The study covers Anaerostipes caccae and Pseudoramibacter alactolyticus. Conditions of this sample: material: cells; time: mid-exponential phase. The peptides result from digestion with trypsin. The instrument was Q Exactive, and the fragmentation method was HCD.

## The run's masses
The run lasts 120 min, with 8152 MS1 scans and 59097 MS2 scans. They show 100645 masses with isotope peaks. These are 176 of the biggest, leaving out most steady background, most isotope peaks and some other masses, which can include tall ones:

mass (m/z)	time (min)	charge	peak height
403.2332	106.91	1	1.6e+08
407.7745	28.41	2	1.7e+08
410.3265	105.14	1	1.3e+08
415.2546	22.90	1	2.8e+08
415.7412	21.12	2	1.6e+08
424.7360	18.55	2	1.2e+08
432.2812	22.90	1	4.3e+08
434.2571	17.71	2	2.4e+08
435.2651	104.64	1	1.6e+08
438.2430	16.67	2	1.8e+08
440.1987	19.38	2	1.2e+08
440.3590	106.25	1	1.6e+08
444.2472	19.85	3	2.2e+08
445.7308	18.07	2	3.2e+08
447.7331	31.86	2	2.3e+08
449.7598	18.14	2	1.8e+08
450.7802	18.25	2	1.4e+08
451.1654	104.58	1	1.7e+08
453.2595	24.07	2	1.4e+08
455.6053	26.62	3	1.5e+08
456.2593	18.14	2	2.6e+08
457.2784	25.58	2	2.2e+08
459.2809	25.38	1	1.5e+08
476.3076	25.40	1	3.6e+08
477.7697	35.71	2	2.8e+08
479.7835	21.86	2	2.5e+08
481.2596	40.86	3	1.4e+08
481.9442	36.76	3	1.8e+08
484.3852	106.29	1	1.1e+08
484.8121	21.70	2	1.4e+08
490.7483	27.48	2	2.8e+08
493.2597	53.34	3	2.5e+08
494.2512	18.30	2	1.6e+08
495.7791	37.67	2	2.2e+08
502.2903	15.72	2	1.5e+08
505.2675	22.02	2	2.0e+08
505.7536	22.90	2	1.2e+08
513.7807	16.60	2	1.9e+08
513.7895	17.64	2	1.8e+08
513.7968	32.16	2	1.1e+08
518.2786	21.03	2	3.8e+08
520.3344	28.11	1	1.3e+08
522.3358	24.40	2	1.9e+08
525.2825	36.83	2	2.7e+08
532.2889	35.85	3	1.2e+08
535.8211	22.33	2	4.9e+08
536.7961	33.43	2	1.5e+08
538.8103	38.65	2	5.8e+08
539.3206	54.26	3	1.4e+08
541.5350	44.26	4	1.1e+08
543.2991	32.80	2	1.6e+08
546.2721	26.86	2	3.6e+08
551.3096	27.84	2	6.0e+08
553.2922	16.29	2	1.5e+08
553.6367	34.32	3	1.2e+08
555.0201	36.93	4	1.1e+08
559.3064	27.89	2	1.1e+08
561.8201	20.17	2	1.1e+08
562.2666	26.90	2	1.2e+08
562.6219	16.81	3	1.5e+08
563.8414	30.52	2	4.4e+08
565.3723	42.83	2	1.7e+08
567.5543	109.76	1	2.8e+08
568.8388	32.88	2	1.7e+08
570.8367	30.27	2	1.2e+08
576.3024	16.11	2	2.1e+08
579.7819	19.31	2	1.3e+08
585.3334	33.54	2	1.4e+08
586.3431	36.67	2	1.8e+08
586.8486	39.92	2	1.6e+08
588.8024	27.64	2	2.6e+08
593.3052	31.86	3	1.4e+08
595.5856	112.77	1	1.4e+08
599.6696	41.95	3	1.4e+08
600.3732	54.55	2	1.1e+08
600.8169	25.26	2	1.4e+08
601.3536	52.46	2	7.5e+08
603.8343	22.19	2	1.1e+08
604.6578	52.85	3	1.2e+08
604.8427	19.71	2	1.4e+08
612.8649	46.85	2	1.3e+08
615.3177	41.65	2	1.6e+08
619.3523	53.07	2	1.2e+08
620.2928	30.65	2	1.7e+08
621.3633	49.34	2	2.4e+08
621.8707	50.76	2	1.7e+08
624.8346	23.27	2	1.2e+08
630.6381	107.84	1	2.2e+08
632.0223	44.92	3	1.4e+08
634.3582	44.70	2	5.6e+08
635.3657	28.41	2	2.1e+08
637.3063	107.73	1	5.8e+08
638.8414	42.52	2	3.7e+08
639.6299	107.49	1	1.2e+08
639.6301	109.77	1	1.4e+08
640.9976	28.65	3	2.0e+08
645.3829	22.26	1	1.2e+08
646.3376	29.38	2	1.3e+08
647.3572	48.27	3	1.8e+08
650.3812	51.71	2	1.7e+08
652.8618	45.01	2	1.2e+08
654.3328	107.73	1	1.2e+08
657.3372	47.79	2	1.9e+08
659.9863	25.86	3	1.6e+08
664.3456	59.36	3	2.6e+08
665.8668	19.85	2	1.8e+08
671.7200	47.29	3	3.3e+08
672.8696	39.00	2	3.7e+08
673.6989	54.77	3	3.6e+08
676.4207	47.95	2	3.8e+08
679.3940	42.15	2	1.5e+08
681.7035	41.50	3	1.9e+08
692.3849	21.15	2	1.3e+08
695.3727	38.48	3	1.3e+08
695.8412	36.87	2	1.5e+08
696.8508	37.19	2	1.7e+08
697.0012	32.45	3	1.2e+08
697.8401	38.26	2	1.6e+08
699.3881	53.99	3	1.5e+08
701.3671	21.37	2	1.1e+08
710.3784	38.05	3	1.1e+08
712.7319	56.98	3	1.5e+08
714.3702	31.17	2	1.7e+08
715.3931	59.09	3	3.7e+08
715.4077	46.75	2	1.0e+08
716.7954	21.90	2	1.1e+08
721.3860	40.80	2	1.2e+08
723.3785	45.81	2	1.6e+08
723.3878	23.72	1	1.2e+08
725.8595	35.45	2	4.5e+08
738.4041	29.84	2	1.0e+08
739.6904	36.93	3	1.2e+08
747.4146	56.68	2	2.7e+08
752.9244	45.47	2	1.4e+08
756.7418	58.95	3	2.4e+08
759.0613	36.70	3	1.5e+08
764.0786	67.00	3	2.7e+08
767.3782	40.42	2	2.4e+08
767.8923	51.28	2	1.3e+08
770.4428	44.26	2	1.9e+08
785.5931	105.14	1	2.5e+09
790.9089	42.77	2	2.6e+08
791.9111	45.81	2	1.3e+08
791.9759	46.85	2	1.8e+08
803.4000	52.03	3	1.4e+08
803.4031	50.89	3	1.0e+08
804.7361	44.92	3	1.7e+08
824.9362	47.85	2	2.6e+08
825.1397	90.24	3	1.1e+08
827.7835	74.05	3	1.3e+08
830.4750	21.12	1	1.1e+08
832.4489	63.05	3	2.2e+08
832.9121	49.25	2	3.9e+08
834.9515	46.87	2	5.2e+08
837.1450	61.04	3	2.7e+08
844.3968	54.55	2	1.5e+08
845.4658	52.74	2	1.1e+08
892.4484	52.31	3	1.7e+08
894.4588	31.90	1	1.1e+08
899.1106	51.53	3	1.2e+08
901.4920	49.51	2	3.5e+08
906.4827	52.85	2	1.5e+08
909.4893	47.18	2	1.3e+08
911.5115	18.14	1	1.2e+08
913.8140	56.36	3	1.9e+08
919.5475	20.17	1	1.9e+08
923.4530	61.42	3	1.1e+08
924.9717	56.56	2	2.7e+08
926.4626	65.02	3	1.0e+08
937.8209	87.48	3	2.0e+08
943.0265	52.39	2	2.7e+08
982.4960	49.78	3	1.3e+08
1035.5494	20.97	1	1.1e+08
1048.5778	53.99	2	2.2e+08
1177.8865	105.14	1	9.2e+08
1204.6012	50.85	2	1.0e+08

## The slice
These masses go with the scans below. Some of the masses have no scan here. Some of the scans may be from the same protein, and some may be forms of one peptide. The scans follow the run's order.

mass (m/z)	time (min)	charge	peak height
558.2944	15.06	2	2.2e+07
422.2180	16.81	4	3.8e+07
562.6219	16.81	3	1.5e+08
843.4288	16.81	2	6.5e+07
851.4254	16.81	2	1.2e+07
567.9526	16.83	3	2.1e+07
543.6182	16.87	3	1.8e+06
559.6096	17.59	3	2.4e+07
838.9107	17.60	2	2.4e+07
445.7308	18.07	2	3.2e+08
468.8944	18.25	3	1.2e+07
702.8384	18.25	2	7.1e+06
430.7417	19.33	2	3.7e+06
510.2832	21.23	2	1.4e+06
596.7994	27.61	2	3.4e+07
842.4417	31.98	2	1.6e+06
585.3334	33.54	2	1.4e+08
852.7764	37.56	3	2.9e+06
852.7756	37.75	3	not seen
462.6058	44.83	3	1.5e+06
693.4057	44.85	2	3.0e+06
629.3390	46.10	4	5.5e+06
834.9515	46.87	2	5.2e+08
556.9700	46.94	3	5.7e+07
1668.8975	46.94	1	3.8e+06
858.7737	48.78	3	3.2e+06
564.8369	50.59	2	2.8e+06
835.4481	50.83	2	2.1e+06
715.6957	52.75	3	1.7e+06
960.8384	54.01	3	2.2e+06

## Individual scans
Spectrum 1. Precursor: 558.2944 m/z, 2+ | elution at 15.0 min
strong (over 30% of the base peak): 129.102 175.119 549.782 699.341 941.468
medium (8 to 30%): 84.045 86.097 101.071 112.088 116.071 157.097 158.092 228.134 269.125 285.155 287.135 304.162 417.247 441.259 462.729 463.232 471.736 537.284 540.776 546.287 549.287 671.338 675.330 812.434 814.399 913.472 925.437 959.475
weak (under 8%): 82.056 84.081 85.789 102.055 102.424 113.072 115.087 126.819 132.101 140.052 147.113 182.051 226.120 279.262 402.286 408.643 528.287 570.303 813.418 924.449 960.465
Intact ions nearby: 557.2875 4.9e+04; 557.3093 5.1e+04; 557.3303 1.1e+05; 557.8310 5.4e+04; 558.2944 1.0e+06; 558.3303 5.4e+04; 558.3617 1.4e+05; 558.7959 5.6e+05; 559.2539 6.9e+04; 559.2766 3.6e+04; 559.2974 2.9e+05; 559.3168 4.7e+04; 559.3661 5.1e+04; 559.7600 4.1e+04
Annotated peaks: 175.119 y1 +R, 304.162 y2 +E, 417.247 y3 +I, 546.287 y4 +E, 675.330 y5 +E, 157.097 b2 +GV, 285.155 b3 +Q, 441.259 b4 +R, 570.303 b5 +E, 699.341 b6 +E, 941.468 b8 +IE, 158.092 y1-NH3, 287.135 y2-NH3, 813.418 y6-H2O, 814.399 y6-NH3, 471.736 y7-NH3++, 924.449 b8-NH3, 462.729 b8-NH3++, 129.102 a2, 913.472 a8, 549.287 prec-H2O++, 549.782 prec-NH3++, 228.134 internal VQ, 84.045 Imm-E-H2O, 86.097 Imm-L/I, 101.071 Imm-Q, 102.055 Imm-E, 112.088 Imm-R-NH3, 463.232 b8-NH3++ iso1
Call: GVQREEIER (high)
From: Elongation factor Tu (tuf, B0MHF0, Anaerostipes caccae)

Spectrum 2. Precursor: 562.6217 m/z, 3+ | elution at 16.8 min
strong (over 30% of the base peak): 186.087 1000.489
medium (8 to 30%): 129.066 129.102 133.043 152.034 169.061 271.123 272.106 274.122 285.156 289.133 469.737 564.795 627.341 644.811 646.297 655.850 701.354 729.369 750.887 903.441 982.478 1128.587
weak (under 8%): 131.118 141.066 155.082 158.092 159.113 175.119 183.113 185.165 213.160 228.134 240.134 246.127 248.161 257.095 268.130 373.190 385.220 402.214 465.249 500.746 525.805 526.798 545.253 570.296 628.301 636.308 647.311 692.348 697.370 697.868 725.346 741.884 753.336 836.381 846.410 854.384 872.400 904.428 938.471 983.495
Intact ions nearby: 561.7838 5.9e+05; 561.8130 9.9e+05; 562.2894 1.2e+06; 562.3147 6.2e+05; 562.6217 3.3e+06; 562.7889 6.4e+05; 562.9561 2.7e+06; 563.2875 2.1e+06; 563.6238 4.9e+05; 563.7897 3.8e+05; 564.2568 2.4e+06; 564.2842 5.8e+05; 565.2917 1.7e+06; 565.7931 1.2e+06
Annotated peaks: 248.161 y2 +TK, 385.220 y3 +H, 545.253 y4 +C[Carbamidomethyl], 646.297 y5 +T, 846.410 y7 +SI, 903.441 y8 +G, 1000.489 y9 +P, 500.746 y9++, 1128.587 y10 +K, 564.795 y10++, 644.811 y11++ +C[Carbamidomethyl], 701.354 y12++ +L, 750.887 y13++ +V, 186.087 b2 +GQ, 285.156 b3 +V, 129.102 y1-H2O, 982.478 y9-H2O, 692.348 y12-H2O++, 741.884 y13-H2O++, 169.061 b2-NH3, 268.130 b3-NH3, 158.092 a2, 155.082 internal PG, 185.165 internal VL-CO, 213.160 internal VL, 228.134 internal QV, 246.127 internal LC[Carbamidomethyl]-CO, 274.122 internal LC[Carbamidomethyl], 289.133 internal C[Carbamidomethyl]K, 373.190 internal VLC[Carbamidomethyl], 402.214 internal LC[Carbamidomethyl]K, 133.043 Imm-C(cam)
Call: GQVLC[Carbamidomethyl]KPGSITC[Carbamidomethyl]HTK (high)
From: Elongation factor Tu (tuf, B0MHF0, Anaerostipes caccae)

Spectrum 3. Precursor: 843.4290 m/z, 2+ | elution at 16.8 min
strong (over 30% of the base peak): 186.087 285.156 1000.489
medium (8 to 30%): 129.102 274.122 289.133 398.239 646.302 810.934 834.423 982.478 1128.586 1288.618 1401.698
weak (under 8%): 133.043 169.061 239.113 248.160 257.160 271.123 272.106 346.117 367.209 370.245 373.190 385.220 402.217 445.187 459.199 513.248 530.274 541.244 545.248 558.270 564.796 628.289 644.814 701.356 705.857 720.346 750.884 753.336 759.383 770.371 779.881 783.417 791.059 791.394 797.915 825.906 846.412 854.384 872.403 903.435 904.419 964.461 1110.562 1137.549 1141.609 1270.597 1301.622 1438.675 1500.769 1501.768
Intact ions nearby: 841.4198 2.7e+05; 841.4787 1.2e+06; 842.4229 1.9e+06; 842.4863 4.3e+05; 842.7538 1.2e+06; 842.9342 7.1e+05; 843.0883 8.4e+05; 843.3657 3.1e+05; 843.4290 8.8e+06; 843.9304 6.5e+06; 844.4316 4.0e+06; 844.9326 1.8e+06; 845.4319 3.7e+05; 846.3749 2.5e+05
The same neutral mass as scan 2, in a different charge state and at about the same time. Shared peaks include that scan's y7, y8, y9, y10, y10++, y11++, y12++ and y13++.
Annotated peaks: 248.160 y2 +TK, 385.220 y3 +H, 545.248 y4 +C[Carbamidomethyl], 646.302 y5 +T, 759.383 y6 +I, 846.412 y7 +S, 903.435 y8 +G, 1000.489 y9 +P, 1128.586 y10 +K, 564.796 y10++, 1288.618 y11 +C[Carbamidomethyl], 644.814 y11++, 1401.698 y12 +L, 701.356 y12++, 1500.769 y13 +V, 750.884 y13++, 186.087 b2 +GQ, 285.156 b3 +V, 398.239 b4 +L, 558.270 b5 +C[Carbamidomethyl], 783.417 b7 +KP, 1141.609 b11, 1301.622 b12 +C[Carbamidomethyl], 1438.675 b13 +H, 770.371 b14++ +T, 129.102 y1-H2O, 367.209 y3-H2O, 628.289 y5-H2O, 982.478 y9-H2O, 1110.562 y10-H2O, 1270.597 y11-H2O, 169.061 b2-NH3, 541.244 b5-NH3, 257.160 a3, 370.245 a4, 530.274 a5, 834.423 prec-H2O++, 239.113 internal HT, 274.122 internal LC[Carbamidomethyl], 289.133 internal C[Carbamidomethyl]K, 373.190 internal VLC[Carbamidomethyl], 402.217 internal LC[Carbamidomethyl]K, 133.043 Imm-C(cam), 1501.768 y13 iso1
Call: GQVLC[Carbamidomethyl]KPGSITC[Carbamidomethyl]HTK (high)
From: Elongation factor Tu (tuf, B0MHF0, Anaerostipes caccae)

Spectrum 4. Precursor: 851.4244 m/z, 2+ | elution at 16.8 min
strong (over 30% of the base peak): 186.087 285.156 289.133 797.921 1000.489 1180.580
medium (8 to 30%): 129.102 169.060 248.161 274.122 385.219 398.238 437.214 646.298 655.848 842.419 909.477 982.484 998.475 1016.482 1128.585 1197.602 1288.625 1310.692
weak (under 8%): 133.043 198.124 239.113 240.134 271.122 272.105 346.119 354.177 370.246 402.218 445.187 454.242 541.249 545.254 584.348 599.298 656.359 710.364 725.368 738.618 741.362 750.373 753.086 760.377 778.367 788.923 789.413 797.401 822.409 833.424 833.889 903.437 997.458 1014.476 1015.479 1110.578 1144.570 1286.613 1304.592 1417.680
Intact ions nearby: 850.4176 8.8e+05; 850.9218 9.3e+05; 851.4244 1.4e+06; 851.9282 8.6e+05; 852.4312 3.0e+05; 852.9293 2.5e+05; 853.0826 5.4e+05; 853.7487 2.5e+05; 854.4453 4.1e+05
Compared with scan 3, this peptide measures about 15.99 Da heavier. Shared peaks include scan 3's b2, b3, b4, y2, y3, y4, y5 and y8. Moved by the same mass, divided by the ion's charge: scan 3's b14++ to 778.367, y9 to 1016.482, y10 to 1144.570, y11 to 1304.592, y12 to 1417.680.
Annotated peaks: 248.161 y2 +TK, 385.219 y3 +H, 545.254 y4 +C[Carbamidomethyl], 646.298 y5 +T, 903.437 y8 +GSI, 1016.482 y9 +P[Oxidation], 1144.570 y10 +K, 1304.592 y11 +C[Carbamidomethyl], 1417.680 y12 +L, 186.087 b2 +GQ, 285.156 b3 +V, 398.238 b4 +L, 778.367 b14++, 129.102 y1-H2O, 741.362 y6-H2O, 998.475 y9-H2O, 1286.613 y11-H2O, 750.373 y13-NH3++, 169.060 b2-NH3, 541.249 b5-NH3, 370.246 a4, 842.419 prec-H2O++, 239.113 internal HT, 274.122 internal LC[Carbamidomethyl], 289.133 internal C[Carbamidomethyl]K, 402.218 internal LC[Carbamidomethyl]K, 133.043 Imm-C(cam)
Call: GQVLC[Carbamidomethyl]KP[Oxidation]GSITC[Carbamidomethyl]HTK (medium)
From: Elongation factor Tu (tuf, B0MHF0, Anaerostipes caccae), if the peptide is right

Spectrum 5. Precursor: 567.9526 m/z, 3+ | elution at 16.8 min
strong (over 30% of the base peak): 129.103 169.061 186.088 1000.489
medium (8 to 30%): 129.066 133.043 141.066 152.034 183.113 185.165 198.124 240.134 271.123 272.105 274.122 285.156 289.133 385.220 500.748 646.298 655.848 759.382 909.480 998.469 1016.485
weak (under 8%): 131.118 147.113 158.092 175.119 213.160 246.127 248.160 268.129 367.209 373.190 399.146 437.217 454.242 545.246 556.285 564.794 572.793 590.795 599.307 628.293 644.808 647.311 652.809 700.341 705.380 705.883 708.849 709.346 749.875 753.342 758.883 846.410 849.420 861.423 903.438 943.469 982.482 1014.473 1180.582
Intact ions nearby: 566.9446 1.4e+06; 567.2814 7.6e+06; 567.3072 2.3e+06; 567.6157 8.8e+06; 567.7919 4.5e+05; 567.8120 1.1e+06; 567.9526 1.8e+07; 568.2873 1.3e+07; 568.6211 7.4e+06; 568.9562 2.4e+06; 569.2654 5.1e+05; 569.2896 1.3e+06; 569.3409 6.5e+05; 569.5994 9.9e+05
Annotated peaks: 147.113 y1 +K, 248.160 y2 +T, 385.220 y3 +H, 545.246 y4 +C[Carbamidomethyl], 646.298 y5 +T, 759.382 y6 +I, 846.410 y7 +S, 903.438 y8 +G, 1016.485 y9 +P[Oxidation], 572.793 y10++ +K, 652.809 y11++ +C[Carbamidomethyl], 709.346 y12++ +L, 758.883 y13++ +V, 186.088 b2 +GQ, 285.156 b3 +V, 943.469 b9, 129.103 y1-H2O, 367.209 y3-H2O, 628.293 y5-H2O, 998.469 y9-H2O, 700.341 y12-H2O++, 749.875 y13-H2O++, 169.061 b2-NH3, 268.129 b3-NH3, 158.092 a2, 185.165 internal VL-CO, 213.160 internal VL, 246.127 internal LC[Carbamidomethyl]-CO, 274.122 internal LC[Carbamidomethyl], 289.133 internal C[Carbamidomethyl]K, 373.190 internal VLC[Carbamidomethyl], 399.146 internal TC[Carbamidomethyl]H, 133.043 Imm-C(cam)
Call: GQVLC[Carbamidomethyl]KP[Oxidation]GSITC[Carbamidomethyl]HTK (very low)
From: Elongation factor Tu (tuf, B0MHF0, Anaerostipes caccae), if the peptide is right

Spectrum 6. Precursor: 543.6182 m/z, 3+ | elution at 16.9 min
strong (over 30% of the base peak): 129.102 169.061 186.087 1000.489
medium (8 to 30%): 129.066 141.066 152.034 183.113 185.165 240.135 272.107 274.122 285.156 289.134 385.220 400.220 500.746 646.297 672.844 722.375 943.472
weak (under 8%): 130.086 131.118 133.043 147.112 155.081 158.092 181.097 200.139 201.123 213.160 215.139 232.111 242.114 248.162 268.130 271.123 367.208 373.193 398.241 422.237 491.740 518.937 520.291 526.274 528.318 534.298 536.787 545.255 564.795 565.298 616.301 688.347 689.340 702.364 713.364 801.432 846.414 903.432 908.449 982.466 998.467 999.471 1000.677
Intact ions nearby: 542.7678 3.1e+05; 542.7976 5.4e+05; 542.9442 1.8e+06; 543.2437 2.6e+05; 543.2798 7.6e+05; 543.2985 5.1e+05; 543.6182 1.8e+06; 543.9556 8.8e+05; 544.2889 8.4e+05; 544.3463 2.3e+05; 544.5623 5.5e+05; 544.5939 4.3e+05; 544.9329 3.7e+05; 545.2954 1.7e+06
Compared with scan 2, this peptide measures about 57.01 Da lighter. The peaks in common include that scan's y3, y4, y5, y7, y8, y9, y9++ and y10++.
Annotated peaks: 147.112 y1 +K, 248.162 y2 +T, 385.220 y3 +H, 545.255 y4 +C[Carbamidomethyl], 646.297 y5 +T, 846.414 y7 +SI, 903.432 y8 +G, 1000.489 y9 +P, 500.746 y9++, 564.795 y10++ +K, 129.102 y1-H2O, 130.086 y1-NH3, 367.208 y3-H2O, 982.466 y9-H2O, 491.740 y9-H2O++, 200.139 a2, 133.043 Imm-C(cam), 565.298 y10++ iso1
Call: QVLC[Carbamidomethyl]KPGSITC[Carbamidomethyl]HTK (fairly high)
From: Elongation factor Tu (tuf, B0MHF0, Anaerostipes caccae)

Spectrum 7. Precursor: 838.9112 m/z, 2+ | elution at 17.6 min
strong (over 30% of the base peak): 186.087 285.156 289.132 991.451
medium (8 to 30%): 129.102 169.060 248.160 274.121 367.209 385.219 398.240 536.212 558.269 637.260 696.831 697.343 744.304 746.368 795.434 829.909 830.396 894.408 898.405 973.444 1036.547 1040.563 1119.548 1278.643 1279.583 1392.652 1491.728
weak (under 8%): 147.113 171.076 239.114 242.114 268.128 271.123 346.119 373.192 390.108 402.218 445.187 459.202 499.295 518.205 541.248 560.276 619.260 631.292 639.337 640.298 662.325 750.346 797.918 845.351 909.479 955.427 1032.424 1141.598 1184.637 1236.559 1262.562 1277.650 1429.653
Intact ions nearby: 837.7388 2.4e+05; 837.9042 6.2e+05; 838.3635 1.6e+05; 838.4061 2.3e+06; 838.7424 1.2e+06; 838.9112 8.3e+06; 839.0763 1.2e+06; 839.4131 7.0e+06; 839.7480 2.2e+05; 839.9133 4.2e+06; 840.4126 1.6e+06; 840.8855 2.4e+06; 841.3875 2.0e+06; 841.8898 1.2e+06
Against scan 2, this peptide measures about 9.04 Da lighter. Shared peaks include scan 2's b2, b3, y2 and y3. Shifted by that mass: scan 2's y4 to 536.212, y5 to 637.260, y8 to 894.408, y9 to 991.451, y10 to 1119.548.
Annotated peaks: 147.113 y1 +K, 248.160 y2 +T, 385.219 y3 +H, 536.212 y4 +C[Trioxidation], 637.260 y5 +T, 750.346 y6 +I, 894.408 y8 +GS, 991.451 y9 +P, 1119.548 y10 +K, 560.276 y10++, 1279.583 y11 +C[Carbamidomethyl], 640.298 y11++, 1392.652 y12 +L, 696.831 y12++, 1491.728 y13 +V, 746.368 y13++, 186.087 b2 +GQ, 285.156 b3 +V, 398.240 b4 +L, 558.269 b5 +C[Carbamidomethyl], 1040.563 b10, 1141.598 b11 +T, 1429.653 b13 +C[Trioxidation]H, 129.102 y1-H2O, 367.209 y3-H2O, 518.205 y4-H2O, 973.444 y9-H2O, 1262.562 y11-NH3, 631.292 y11-H2O++, 169.060 b2-NH3, 268.128 b3-NH3, 541.248 b5-NH3, 829.909 prec-H2O++, 830.396 prec-NH3++, 239.114 internal HT, 242.114 internal PGS, 274.121 internal LC[Carbamidomethyl], 289.132 internal C[Carbamidomethyl]K, 373.192 internal VLC[Carbamidomethyl], 390.108 internal TC[Trioxidation]H, 402.218 internal LC[Carbamidomethyl]K
Call: GQVLC[Carbamidomethyl]KPGSITC[Trioxidation]HTK (fairly high)
From: Elongation factor Tu (tuf, B0MHF0, Anaerostipes caccae)

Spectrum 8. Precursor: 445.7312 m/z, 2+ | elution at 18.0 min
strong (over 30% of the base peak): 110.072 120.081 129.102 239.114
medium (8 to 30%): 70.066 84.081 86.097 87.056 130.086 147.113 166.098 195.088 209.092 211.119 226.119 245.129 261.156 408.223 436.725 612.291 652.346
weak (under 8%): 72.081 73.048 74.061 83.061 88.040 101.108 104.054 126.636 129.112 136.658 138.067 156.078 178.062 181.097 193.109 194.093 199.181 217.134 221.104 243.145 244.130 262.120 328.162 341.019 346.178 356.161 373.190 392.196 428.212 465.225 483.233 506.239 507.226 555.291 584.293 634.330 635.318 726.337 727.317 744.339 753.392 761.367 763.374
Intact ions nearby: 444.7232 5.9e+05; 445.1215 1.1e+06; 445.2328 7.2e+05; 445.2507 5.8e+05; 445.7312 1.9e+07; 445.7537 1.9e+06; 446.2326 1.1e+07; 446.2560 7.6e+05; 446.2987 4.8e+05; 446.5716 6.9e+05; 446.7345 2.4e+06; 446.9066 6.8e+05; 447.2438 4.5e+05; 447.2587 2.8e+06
Annotated peaks: 147.113 y1 +K, 261.156 y2 +N, 408.223 y3 +F, 555.291 y4 +F, 652.346 y5 +P, 753.392 y6 +T, 239.114 b2 +HT, 483.233 b4 +PF, 744.339 b6 +FN, 129.102 y1-H2O, 130.086 y1-NH3, 243.145 y2-H2O, 244.130 y2-NH3, 635.318 y5-NH3, 221.104 b2-H2O, 465.225 b4-H2O, 612.291 b5-H2O, 726.337 b6-H2O, 727.317 b6-NH3, 211.119 a2, 436.725 prec-H2O++, 217.134 internal PF-CO, 245.129 internal PF, 262.120 internal FN, 328.162 internal TPF-H2O, 346.178 internal TPF, 392.196 internal PFF, 506.239 internal PFFN, 70.066 Imm-P, 74.061 Imm-T, 84.081 Imm-K-NH3, 87.056 Imm-N, 101.108 Imm-K, 110.072 Imm-H, 120.081 Imm-F
Call: HTPFFNK (high)
From: Elongation factor Tu (tuf, B0MHF0, Anaerostipes caccae)

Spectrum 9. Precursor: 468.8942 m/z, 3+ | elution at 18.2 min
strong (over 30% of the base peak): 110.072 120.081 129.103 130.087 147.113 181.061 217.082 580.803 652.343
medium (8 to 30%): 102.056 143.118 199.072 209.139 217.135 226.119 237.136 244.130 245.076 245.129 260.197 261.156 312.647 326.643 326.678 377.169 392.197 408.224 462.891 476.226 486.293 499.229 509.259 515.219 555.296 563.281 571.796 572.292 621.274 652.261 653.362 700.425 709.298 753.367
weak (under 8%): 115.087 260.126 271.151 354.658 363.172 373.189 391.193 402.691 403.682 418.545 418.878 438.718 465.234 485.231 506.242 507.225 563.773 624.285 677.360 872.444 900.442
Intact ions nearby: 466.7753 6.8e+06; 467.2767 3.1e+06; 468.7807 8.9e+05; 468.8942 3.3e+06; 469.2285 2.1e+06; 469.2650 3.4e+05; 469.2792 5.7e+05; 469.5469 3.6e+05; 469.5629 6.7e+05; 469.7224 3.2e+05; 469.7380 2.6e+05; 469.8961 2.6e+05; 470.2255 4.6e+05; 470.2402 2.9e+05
Compared with scan 8, this peptide measures about 514.21 Da heavier. The peaks in common include that scan's y1, y2, y3, y4 and y5.
Annotated peaks: 147.113 y1 +K, 261.156 y2 +N, 408.224 y3 +F, 555.296 y4 +F, 652.343 y5 +P, 326.678 y5++, 580.803 y10++, 245.076 b2 +DE, 515.219 b5 +GGR, 326.643 b6++ +H, 377.169 b7++ +T, 499.229 b9++ +PF, 129.103 y1-H2O, 130.087 y1-NH3, 244.130 y2-NH3, 391.193 y3-NH3, 872.444 y7-H2O, 571.796 y10-H2O++, 572.292 y10-NH3++, 621.274 b11-NH3++, 217.082 a2, 462.891 prec-H2O+++, 217.135 internal PF-CO, 245.129 internal PF, 271.151 internal GGR, 392.197 internal PFF, 506.242 internal PFFN, 102.056 Imm-E, 110.072 Imm-H, 120.081 Imm-F
Call: DEGGRHTPFFNK (high)
From: Elongation factor Tu (tuf, B0MHF0, Anaerostipes caccae)

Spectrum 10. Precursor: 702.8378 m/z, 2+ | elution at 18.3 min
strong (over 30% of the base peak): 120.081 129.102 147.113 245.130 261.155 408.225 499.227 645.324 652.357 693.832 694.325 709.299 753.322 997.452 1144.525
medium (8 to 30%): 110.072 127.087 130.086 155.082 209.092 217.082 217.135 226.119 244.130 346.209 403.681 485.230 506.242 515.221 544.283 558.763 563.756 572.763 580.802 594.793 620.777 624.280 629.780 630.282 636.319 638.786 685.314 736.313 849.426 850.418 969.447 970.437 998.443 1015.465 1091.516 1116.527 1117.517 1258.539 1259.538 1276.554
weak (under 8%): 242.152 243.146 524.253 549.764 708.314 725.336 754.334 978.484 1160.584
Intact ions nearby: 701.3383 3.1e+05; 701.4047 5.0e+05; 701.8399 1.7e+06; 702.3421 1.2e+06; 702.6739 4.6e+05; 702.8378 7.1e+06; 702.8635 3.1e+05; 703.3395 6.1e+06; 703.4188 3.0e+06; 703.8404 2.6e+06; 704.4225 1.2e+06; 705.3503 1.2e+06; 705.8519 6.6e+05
Same neutral mass as scan 9, at another charge and at about the same time. Shared peaks include scan 9's b5, b9++, y1, y2, y3 and y10++.
Annotated peaks: 147.113 y1 +K, 261.155 y2 +N, 408.225 y3 +F, 1160.584 y10, 580.802 y10++, 645.324 y11++ +E, 515.221 b5, 753.322 b7 +HT, 997.452 b9 +PF, 499.227 b9++, 1144.525 b10 +F, 572.763 b10++, 629.780 b11++ +N, 129.102 y1-H2O, 130.086 y1-NH3, 243.146 y2-H2O, 244.130 y2-NH3, 636.319 y11-H2O++, 563.756 b10-H2O++, 620.777 b11-H2O++, 217.082 a2, 725.336 a7, 969.447 a9, 1116.527 a10, 693.832 prec-H2O++, 694.325 prec-NH3++, 217.135 internal PF-CO, 245.130 internal PF, 506.242 internal PFFN, 110.072 Imm-H, 120.081 Imm-F, 630.282 b11++ iso1
Call: DEGGRHTPFFNK (high)
From: Elongation factor Tu (tuf, B0MHF0, Anaerostipes caccae)

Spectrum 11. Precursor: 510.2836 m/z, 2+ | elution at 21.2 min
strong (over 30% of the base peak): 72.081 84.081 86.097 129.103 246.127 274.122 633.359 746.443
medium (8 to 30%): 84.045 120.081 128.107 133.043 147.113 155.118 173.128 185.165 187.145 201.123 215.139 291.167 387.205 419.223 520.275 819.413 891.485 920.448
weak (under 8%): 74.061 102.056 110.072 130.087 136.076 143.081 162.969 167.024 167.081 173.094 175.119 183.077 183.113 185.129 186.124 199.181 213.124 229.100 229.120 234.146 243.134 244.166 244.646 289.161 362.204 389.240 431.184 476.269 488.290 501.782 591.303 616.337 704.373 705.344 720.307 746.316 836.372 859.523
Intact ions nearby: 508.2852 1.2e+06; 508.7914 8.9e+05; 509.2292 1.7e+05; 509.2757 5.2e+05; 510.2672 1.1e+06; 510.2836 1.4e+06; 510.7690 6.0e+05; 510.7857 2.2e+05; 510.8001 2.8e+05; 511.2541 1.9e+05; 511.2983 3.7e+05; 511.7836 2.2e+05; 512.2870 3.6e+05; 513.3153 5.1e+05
Annotated peaks: 147.113 y1 +K, 234.146 y2 +S, 291.167 y3 +G, 362.204 y4 +A, 419.223 y5 +G, 520.275 y6 +T, 633.359 y7 +I, 746.443 y8 +I, 859.523 y9 +L, 274.122 b2 +C[Carbamidomethyl]L, 387.205 b3 +I, 129.103 y1-H2O, 130.087 y1-NH3, 616.337 y7-NH3, 133.043 a1, 246.127 a2, 187.145 internal IT-CO, 215.139 internal IT, 74.061 Imm-T, 84.081 Imm-K-NH3, 86.097 Imm-L/I
Call: C[Carbamidomethyl]LIITGAGSK (high)
From: short-chain-enoyl-CoA hydratase (crt, E6MHW1, Pseudoramibacter alactolyticus)
Probable second peptide in the scan: VTDLDSLEK/2 at m/z 510.27, with 201.123 b2, 389.240 y3, 476.269 y4, 591.303 y5, 819.413 y7

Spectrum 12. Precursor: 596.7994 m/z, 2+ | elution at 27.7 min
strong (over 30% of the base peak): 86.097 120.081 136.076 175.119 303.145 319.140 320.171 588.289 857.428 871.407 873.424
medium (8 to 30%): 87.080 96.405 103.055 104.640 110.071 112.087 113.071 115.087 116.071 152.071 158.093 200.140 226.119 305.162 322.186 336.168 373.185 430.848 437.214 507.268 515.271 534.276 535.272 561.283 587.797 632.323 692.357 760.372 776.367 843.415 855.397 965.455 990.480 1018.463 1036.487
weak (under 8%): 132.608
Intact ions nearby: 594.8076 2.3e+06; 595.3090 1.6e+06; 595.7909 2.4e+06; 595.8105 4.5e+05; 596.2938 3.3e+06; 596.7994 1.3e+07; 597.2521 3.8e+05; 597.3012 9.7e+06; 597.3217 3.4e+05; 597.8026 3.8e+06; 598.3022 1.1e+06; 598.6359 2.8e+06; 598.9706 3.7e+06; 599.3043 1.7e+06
Annotated peaks: 175.119 y1 +R, 322.186 y2 +F, 632.323 y4 +FY, 760.372 y5 +Q, 873.424 y6 +P[Oxidation], 437.214 y6++, 515.271 y7++ +R, 320.171 b2 +YR, 561.283 b4 +P[Oxidation]Q, 871.407 b6 +FY, 1018.463 b7 +F, 158.093 y1-NH3, 305.162 y2-NH3, 303.145 b2-NH3, 843.415 a6, 990.480 a7, 587.797 prec-H2O++, 588.289 prec-NH3++, 112.087 Imm-R-NH3, 120.081 Imm-F, 136.076 Imm-Y
Call: YRP[Oxidation]QFYFR (medium)
From: Elongation factor Tu (tuf, B0MHF0, Anaerostipes caccae), if the peptide is right

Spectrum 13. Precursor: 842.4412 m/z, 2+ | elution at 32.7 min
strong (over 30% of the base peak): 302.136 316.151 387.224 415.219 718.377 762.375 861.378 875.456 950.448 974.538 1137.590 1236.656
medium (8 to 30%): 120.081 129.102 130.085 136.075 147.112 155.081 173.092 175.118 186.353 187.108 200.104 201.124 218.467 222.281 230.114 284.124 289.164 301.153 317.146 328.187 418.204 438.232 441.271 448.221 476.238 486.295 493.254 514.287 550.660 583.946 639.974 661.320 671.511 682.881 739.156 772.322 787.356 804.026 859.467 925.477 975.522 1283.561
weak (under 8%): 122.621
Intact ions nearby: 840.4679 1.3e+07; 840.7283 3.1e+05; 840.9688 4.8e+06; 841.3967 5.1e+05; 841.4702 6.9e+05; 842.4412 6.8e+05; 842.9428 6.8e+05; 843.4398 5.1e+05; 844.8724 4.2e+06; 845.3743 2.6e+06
Annotated peaks: 175.118 y1 +R, 289.164 y3 +GG, 418.204 y4 +E, 661.320 y6 +KD, 762.375 y7 +T, 875.456 y8 +L, 438.232 y8++, 974.538 y9 +V, 1137.590 y10 +Y, 1236.656 y11 +V, 718.377 y13++ +AQ, 448.221 b4, 301.153 internal TAQ, 120.081 Imm-F, 136.075 Imm-Y
Call: FTAQVYVLTKDEGGR (high)
From: Elongation factor Tu (tuf, B0MHF0, Anaerostipes caccae)

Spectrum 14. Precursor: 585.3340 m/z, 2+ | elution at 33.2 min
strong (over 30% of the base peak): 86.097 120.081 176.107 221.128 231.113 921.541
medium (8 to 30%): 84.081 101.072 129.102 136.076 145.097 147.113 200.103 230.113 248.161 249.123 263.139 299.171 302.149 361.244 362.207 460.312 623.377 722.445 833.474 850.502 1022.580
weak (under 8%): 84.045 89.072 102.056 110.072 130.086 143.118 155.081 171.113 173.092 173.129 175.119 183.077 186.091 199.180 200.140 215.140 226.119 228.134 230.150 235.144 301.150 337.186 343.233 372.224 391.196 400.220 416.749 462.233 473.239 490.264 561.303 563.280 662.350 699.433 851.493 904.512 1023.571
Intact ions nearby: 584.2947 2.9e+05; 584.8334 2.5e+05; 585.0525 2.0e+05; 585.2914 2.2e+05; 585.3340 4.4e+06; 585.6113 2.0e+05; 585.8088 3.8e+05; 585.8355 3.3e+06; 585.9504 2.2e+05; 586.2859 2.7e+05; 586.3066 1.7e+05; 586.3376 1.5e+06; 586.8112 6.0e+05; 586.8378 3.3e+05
Relative to scan 13, this peptide measures about 514.21 Da lighter. Shifted by that mass: that scan's y7 to 248.161 (y2 here), y8 to 361.244 (y3 here), y9 to 460.312 (y4 here), y10 to 623.377 (y5 here), y11 to 722.445 (y6 here).
Annotated peaks: 147.113 y1 +K, 248.161 y2 +T, 361.244 y3 +L, 460.312 y4 +V, 623.377 y5 +Y, 722.445 y6 +V, 850.502 y7 +Q, 921.541 y8 +A, 1022.580 y9 +T, 249.123 b2 +FT, 129.102 y1-H2O, 130.086 y1-NH3, 230.150 y2-H2O, 343.233 y3-H2O, 833.474 y7-NH3, 416.749 y7-H2O++, 904.512 y8-NH3, 231.113 b2-H2O, 302.149 b3-H2O, 221.128 a2, 145.097 internal TA-CO, 155.081 internal TA-H2O, 173.092 internal TA, 200.103 internal AQ, 200.140 internal QV-CO, 215.140 internal LT, 228.134 internal QV, 235.144 internal VY-CO, 263.139 internal VY, 299.171 internal AQV, 301.150 internal TAQ, 362.207 internal VYV, 391.196 internal QVY, 400.220 internal TAQV, 462.233 internal AQVY, 490.264 internal QVYV, 84.045 Imm-Q-NH3, 84.081 Imm-K-NH3, 86.097 Imm-L/I, 101.072 Imm-Q, 120.081 Imm-F, 136.076 Imm-Y
Call: FTAQVYVLTK (high)
From: Elongation factor Tu (tuf, B0MHF0, Anaerostipes caccae)

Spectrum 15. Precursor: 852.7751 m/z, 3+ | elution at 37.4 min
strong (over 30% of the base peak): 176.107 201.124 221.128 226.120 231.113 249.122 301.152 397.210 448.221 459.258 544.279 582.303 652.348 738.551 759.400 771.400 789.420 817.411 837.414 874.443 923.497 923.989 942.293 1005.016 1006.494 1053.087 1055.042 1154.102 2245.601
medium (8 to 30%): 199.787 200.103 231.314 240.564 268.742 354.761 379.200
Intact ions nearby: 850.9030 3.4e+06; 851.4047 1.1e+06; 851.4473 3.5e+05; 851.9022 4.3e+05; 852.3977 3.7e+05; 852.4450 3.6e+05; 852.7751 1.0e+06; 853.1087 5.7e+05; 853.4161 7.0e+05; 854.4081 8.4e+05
Annotated peaks: 652.348 y5, 817.411 y14++, 1005.016 y17++ +YVL, 1154.102 y20++ +AQV, 249.122 b2 +FT, 448.221 b4 +AQ, 231.113 b2-H2O, 221.128 a2, 301.152 internal TAQ
Call: FTAQVYVLTKDEGGRHTPFFNK picked at isotope +1 (fairly high)
From: Elongation factor Tu (tuf, B0MHF0, Anaerostipes caccae)

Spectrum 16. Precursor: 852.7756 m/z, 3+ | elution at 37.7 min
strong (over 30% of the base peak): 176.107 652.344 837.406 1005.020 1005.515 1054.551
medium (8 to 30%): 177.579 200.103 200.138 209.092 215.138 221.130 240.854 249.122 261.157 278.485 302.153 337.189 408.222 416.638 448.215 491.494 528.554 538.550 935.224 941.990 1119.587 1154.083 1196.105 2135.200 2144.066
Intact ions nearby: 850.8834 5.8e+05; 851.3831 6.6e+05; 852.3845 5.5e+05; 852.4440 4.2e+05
Annotated peaks: 261.157 y2 +NK, 408.222 y3 +F, 652.344 y5 +PF, 1005.020 y17++, 1054.551 y18++ +V, 1154.083 y20++ +AQ, 249.122 b2 +FT, 448.215 b4 +AQ, 302.153 b3-H2O, 1196.105 b21-H2O++, 221.130 a2, 200.103 internal AQ, 215.138 internal LT, 1005.515 y17++ iso1
Call: FTAQVYVLTKDEGGRHTPFFNK picked at isotope +1 (fairly high)
From: Elongation factor Tu (tuf, B0MHF0, Anaerostipes caccae)

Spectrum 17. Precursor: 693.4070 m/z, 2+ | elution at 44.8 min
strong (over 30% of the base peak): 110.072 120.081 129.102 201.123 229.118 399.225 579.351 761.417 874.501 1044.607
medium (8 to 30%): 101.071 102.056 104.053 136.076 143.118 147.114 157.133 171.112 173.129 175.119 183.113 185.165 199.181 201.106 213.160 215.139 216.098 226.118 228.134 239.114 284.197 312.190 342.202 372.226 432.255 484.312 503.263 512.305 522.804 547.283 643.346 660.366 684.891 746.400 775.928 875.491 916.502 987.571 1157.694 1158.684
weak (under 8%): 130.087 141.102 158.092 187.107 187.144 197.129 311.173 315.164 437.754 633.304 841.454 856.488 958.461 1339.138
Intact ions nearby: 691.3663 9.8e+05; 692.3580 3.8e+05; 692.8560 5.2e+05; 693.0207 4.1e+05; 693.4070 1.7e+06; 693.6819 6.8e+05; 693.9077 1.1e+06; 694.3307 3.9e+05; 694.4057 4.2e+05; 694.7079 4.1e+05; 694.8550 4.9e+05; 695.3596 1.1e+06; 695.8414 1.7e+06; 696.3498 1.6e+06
Annotated peaks: 147.114 y1 +K, 432.255 y3 +RE, 547.283 y4 +D, 660.366 y5 +I, 761.417 y6 +T, 874.501 y7 +I, 437.754 y7++, 987.571 y8 +I, 1044.607 y9 +G, 522.804 y9++, 1157.694 y10 +I, 579.351 y10++, 229.118 b2 +DL, 342.202 b3 +I, 399.225 b4 +G, 512.305 b5 +I, 129.102 y1-H2O, 130.087 y1-NH3, 643.346 y5-NH3, 856.488 y7-H2O, 201.123 a2, 484.312 a5, 684.891 prec-NH3++, 143.118 internal IG-CO, 171.112 internal IG, 187.144 internal IT-CO, 197.129 internal IT-H2O, 215.139 internal IT, 284.197 internal LIG, 102.056 Imm-E
Call: DLIGIITIDREK (high)
From: short-chain-enoyl-CoA hydratase (crt, E6MHW1, Pseudoramibacter alactolyticus)

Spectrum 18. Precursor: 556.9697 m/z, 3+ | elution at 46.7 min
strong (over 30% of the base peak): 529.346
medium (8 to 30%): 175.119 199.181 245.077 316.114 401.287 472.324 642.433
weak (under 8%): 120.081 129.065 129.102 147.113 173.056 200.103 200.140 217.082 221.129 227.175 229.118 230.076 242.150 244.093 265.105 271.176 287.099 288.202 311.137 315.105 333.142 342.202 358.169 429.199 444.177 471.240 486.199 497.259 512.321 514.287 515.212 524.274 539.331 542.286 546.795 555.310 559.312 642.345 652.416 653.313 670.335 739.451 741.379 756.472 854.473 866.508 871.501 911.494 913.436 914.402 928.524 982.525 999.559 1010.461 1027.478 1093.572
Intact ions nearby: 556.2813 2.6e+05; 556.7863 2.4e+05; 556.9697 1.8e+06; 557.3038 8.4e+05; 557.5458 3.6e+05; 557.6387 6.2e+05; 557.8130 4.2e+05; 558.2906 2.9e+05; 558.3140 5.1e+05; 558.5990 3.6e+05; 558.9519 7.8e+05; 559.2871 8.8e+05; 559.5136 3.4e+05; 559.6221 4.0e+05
Annotated peaks: 175.119 y1 +R, 288.202 y2 +L, 401.287 y3 +L, 472.324 y4 +A, 529.346 y5 +G, 642.433 y6 +I, 756.472 y7 +N, 871.501 y8 +D, 928.524 y9 +G, 999.559 y10 +A, 227.175 b2 +LL, 342.202 b3 +D, 471.240 b4 +E, 542.286 b5 +A, 670.335 b6 +Q, 741.379 b7 +A, 913.436 b9 +GD, 1027.478 b10 +N, 271.176 y2-NH3, 512.321 y5-NH3, 739.451 y7-NH3, 854.473 y8-NH3, 911.494 y9-NH3, 982.525 y10-NH3, 555.310 y11-H2O++, 524.274 b5-H2O, 653.313 b6-NH3, 199.181 a2, 514.287 a5, 642.345 a6, 129.065 internal AG, 173.056 internal GD, 200.103 internal AQ, 217.082 internal DE-CO, 229.118 internal LD, 230.076 internal DN, 242.150 internal IGA, 244.093 internal AGD, 245.077 internal DE, 287.099 internal GDN, 316.114 internal DEA, 429.199 internal LDEA
Call: LLDEAQAGDNIGALLR (high)
From: Elongation factor Tu (tuf, B0MHF0, Anaerostipes caccae)

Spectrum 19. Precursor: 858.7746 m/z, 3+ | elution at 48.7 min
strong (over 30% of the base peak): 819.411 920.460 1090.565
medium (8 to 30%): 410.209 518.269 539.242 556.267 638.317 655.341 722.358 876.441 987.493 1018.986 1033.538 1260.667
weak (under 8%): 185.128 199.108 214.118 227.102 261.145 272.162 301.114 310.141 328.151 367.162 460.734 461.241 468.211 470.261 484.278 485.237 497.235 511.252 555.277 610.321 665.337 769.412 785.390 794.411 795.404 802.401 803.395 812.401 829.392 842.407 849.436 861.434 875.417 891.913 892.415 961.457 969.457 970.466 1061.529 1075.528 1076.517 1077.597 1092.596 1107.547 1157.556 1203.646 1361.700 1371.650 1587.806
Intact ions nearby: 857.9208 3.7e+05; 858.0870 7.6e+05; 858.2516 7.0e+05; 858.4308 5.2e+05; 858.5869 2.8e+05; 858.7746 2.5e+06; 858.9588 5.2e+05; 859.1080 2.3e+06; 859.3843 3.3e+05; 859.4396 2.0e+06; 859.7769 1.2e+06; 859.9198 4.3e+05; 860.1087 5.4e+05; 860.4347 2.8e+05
Annotated peaks: 461.241 y4, 518.269 y5 +G, 665.337 y6 +F, 722.358 y7 +G, 819.411 y8 +P, 410.209 y8++, 920.460 y9 +T, 460.734 y9++, 1033.538 y10 +I, 1090.565 y11 +G, 1203.646 y12 +L, 1260.667 y13 +G, 1361.700 y14 +T, 1587.806 y16 +PE, 794.411 y16++, 185.128 b2 +LA, 485.237 b5 +ADN, 556.267 b6 +A, 655.341 b7 +V, 802.401 b8 +F, 987.493 b10 +GQ, 1371.650 b14, 849.436 y17-H2O++, 468.211 b5-NH3, 539.242 b6-NH3, 638.317 b7-NH3, 785.390 b8-NH3, 842.407 b9-NH3, 970.466 b10-NH3, 199.108 internal TP, 227.102 internal PE, 272.162 internal TGL, 301.114 internal ADN, 310.141 internal PET-H2O, 328.151 internal PET, 555.277 internal PETGLG
Call: LAADNAVFGQPETGLGITPGFGGTQR (high)
From: short-chain-enoyl-CoA hydratase (crt, E6MHW1, Pseudoramibacter alactolyticus)

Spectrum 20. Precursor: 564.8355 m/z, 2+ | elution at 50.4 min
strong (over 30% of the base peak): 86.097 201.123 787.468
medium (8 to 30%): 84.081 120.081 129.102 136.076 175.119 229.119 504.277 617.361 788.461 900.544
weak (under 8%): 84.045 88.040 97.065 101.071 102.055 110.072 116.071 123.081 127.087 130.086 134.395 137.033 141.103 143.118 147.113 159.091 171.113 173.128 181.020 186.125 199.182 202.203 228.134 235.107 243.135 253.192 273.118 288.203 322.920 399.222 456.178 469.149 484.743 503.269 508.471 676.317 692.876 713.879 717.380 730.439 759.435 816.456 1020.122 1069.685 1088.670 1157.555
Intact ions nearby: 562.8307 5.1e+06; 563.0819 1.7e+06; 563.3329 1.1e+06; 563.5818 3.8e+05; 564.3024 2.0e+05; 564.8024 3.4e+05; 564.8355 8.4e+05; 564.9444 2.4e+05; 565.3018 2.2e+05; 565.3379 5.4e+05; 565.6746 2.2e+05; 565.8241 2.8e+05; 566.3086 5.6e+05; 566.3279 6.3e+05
Against scan 17, this peptide measures about 257.14 Da lighter. The peaks in common include that scan's b2 and b4. Moved by the same mass: scan 17's y6 to 504.277 (y4 here), y7 to 617.361 (y5 here), y8 to 730.439 (y6 here), y9 to 787.468 (y7 here), y10 to 900.544 (y8 here).
Annotated peaks: 175.119 y1 +R, 504.277 y4 +TID, 617.361 y5 +I, 730.439 y6 +I, 787.468 y7 +G, 900.544 y8 +I, 229.119 b2 +DL, 399.222 b4 +IG, 273.118 y2-NH3, 88.040 a1, 201.123 a2, 143.118 internal IG-CO, 171.113 internal IG, 86.097 Imm-L/I
Call: DLIGIITIDR (high)
From: short-chain-enoyl-CoA hydratase (crt, E6MHW1, Pseudoramibacter alactolyticus)

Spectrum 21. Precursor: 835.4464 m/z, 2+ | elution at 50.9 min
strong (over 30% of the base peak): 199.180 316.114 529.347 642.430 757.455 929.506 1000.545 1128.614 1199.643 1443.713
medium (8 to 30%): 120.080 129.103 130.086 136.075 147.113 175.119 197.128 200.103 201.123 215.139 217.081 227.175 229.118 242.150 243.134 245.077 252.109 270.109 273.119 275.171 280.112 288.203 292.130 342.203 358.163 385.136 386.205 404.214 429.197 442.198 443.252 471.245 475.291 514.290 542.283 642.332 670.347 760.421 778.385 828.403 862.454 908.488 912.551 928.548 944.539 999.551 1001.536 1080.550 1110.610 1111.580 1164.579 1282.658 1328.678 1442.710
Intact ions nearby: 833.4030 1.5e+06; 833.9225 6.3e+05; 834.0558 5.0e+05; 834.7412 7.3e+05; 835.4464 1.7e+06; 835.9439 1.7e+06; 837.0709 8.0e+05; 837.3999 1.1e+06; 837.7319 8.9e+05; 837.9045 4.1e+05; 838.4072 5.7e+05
Relative to scan 18, the neutral mass is about 0.99 Da heavier. The peaks in common include scan 18's b3, b4, b5, b6, y1, y2, y5 and y6. Moved by the same mass: that scan's y7 to 757.455, y9 to 929.506, y10 to 1000.545.
Annotated peaks: 175.119 y1 +R, 288.203 y2 +L, 529.347 y5 +GAL, 642.430 y6 +I, 757.455 y7 +N[Deamidated], 929.506 y9 +GD, 1000.545 y10 +A, 1128.614 y11 +Q, 1199.643 y12 +A, 1328.678 y13 +E, 1443.713 y14 +D, 227.175 b2 +LL, 342.203 b3 +D, 471.245 b4 +E, 542.283 b5 +A, 670.347 b6 +Q, 1111.580 y11-NH3, 199.180 a2, 443.252 a4, 514.290 a5, 200.103 internal AQ, 201.123 internal LD-CO, 217.081 internal DE-CO, 229.118 internal LD, 242.150 internal IGA, 245.077 internal DE, 316.114 internal DEA, 358.163 internal LDE, 429.197 internal LDEA
Call: LLDEAQAGDN[Deamidated]IGALLR (high)
From: Elongation factor Tu (tuf, B0MHF0, Anaerostipes caccae)

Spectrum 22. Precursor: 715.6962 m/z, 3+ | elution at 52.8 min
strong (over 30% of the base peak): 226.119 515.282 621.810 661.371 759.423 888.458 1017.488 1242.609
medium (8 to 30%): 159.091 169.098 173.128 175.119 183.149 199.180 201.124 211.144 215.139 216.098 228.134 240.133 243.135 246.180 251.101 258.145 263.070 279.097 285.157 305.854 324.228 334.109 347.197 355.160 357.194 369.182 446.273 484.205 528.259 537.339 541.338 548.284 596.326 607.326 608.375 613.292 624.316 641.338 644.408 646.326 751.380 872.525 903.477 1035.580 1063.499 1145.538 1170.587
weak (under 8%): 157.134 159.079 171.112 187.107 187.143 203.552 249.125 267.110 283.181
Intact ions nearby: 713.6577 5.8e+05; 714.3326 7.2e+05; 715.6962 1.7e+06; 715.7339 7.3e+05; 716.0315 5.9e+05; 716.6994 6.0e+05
Annotated peaks: 347.197 y3 +AEK, 515.282 y5 +PA, 258.145 y5++, 646.326 y6 +M, 888.458 y8 +EL, 1017.488 y9 +E, 1145.538 y10 +Q, 1242.609 y11 +P, 621.810 y11++, 357.194 b3 +WGL, 641.338 b6 +VNA, 903.477 b8 +VY, 613.292 y11-NH3++, 624.316 b6-NH3, 240.133 internal PAA, 285.157 internal VNA, 355.160 internal PQE, 484.205 internal PQEE, 159.091 Imm-W
Call: WGLVNAVYPQEELMPAAEK (high)
From: short-chain-enoyl-CoA hydratase (crt, E6MHW1, Pseudoramibacter alactolyticus)

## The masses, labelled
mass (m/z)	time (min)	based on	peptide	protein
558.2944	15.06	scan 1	GVQREEIER	tuf
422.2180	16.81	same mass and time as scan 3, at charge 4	GQVLC[Carbamidomethyl]KPGSITC[Carbamidomethyl]HTK	tuf
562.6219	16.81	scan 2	GQVLC[Carbamidomethyl]KPGSITC[Carbamidomethyl]HTK	tuf
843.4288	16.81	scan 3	GQVLC[Carbamidomethyl]KPGSITC[Carbamidomethyl]HTK	tuf
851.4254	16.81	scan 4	GQVLC[Carbamidomethyl]KP[Oxidation]GSITC[Carbamidomethyl]HTK (uncertain)	tuf, if the peptide is right
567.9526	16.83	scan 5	GQVLC[Carbamidomethyl]KP[Oxidation]GSITC[Carbamidomethyl]HTK (only a guess)	tuf, if the peptide is right
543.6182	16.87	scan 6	QVLC[Carbamidomethyl]KPGSITC[Carbamidomethyl]HTK	tuf
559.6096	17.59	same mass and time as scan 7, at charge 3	GQVLC[Carbamidomethyl]KPGSITC[Trioxidation]HTK	tuf
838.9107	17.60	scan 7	GQVLC[Carbamidomethyl]KPGSITC[Trioxidation]HTK	tuf
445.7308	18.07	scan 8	HTPFFNK	tuf
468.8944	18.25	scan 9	DEGGRHTPFFNK	tuf
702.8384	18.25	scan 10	DEGGRHTPFFNK	tuf
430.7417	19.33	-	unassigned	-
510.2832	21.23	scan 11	C[Carbamidomethyl]LIITGAGSK	crt
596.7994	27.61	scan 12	YRP[Oxidation]QFYFR (uncertain)	tuf, if the peptide is right
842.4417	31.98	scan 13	FTAQVYVLTKDEGGR	tuf
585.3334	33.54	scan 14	FTAQVYVLTK	tuf
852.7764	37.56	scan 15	FTAQVYVLTKDEGGRHTPFFNK picked at isotope +1	tuf
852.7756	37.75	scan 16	FTAQVYVLTKDEGGRHTPFFNK picked at isotope +1	tuf
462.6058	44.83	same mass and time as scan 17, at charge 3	DLIGIITIDREK	crt
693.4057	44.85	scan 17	DLIGIITIDREK	crt
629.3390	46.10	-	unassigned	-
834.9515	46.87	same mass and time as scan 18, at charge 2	LLDEAQAGDNIGALLR	tuf
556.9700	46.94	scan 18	LLDEAQAGDNIGALLR	tuf
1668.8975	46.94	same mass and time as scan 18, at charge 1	LLDEAQAGDNIGALLR	tuf
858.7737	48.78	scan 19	LAADNAVFGQPETGLGITPGFGGTQR	crt
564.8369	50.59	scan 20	DLIGIITIDR	crt
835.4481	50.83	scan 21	LLDEAQAGDN[Deamidated]IGALLR	tuf
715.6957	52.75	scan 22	WGLVNAVYPQEELMPAAEK	crt
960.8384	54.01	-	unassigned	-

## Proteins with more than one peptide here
- Scans 1, 2, 3, 6, 7, 8, 9, 10, 13, 14, 15, 16, 18 and 21: 9 peptides of Elongation factor Tu (tuf, B0MHF0, Anaerostipes caccae). These scans cover residues 268-329 of its 397 residues. Scans 4, 5 and 12 may belong here too.
- Scans 11, 17, 19, 20 and 22: 5 peptides of short-chain-enoyl-CoA hydratase (crt, E6MHW1, Pseudoramibacter alactolyticus). These scans cover residues 10-21, 48-57, 120-145 and 173-191 of its 258 residues.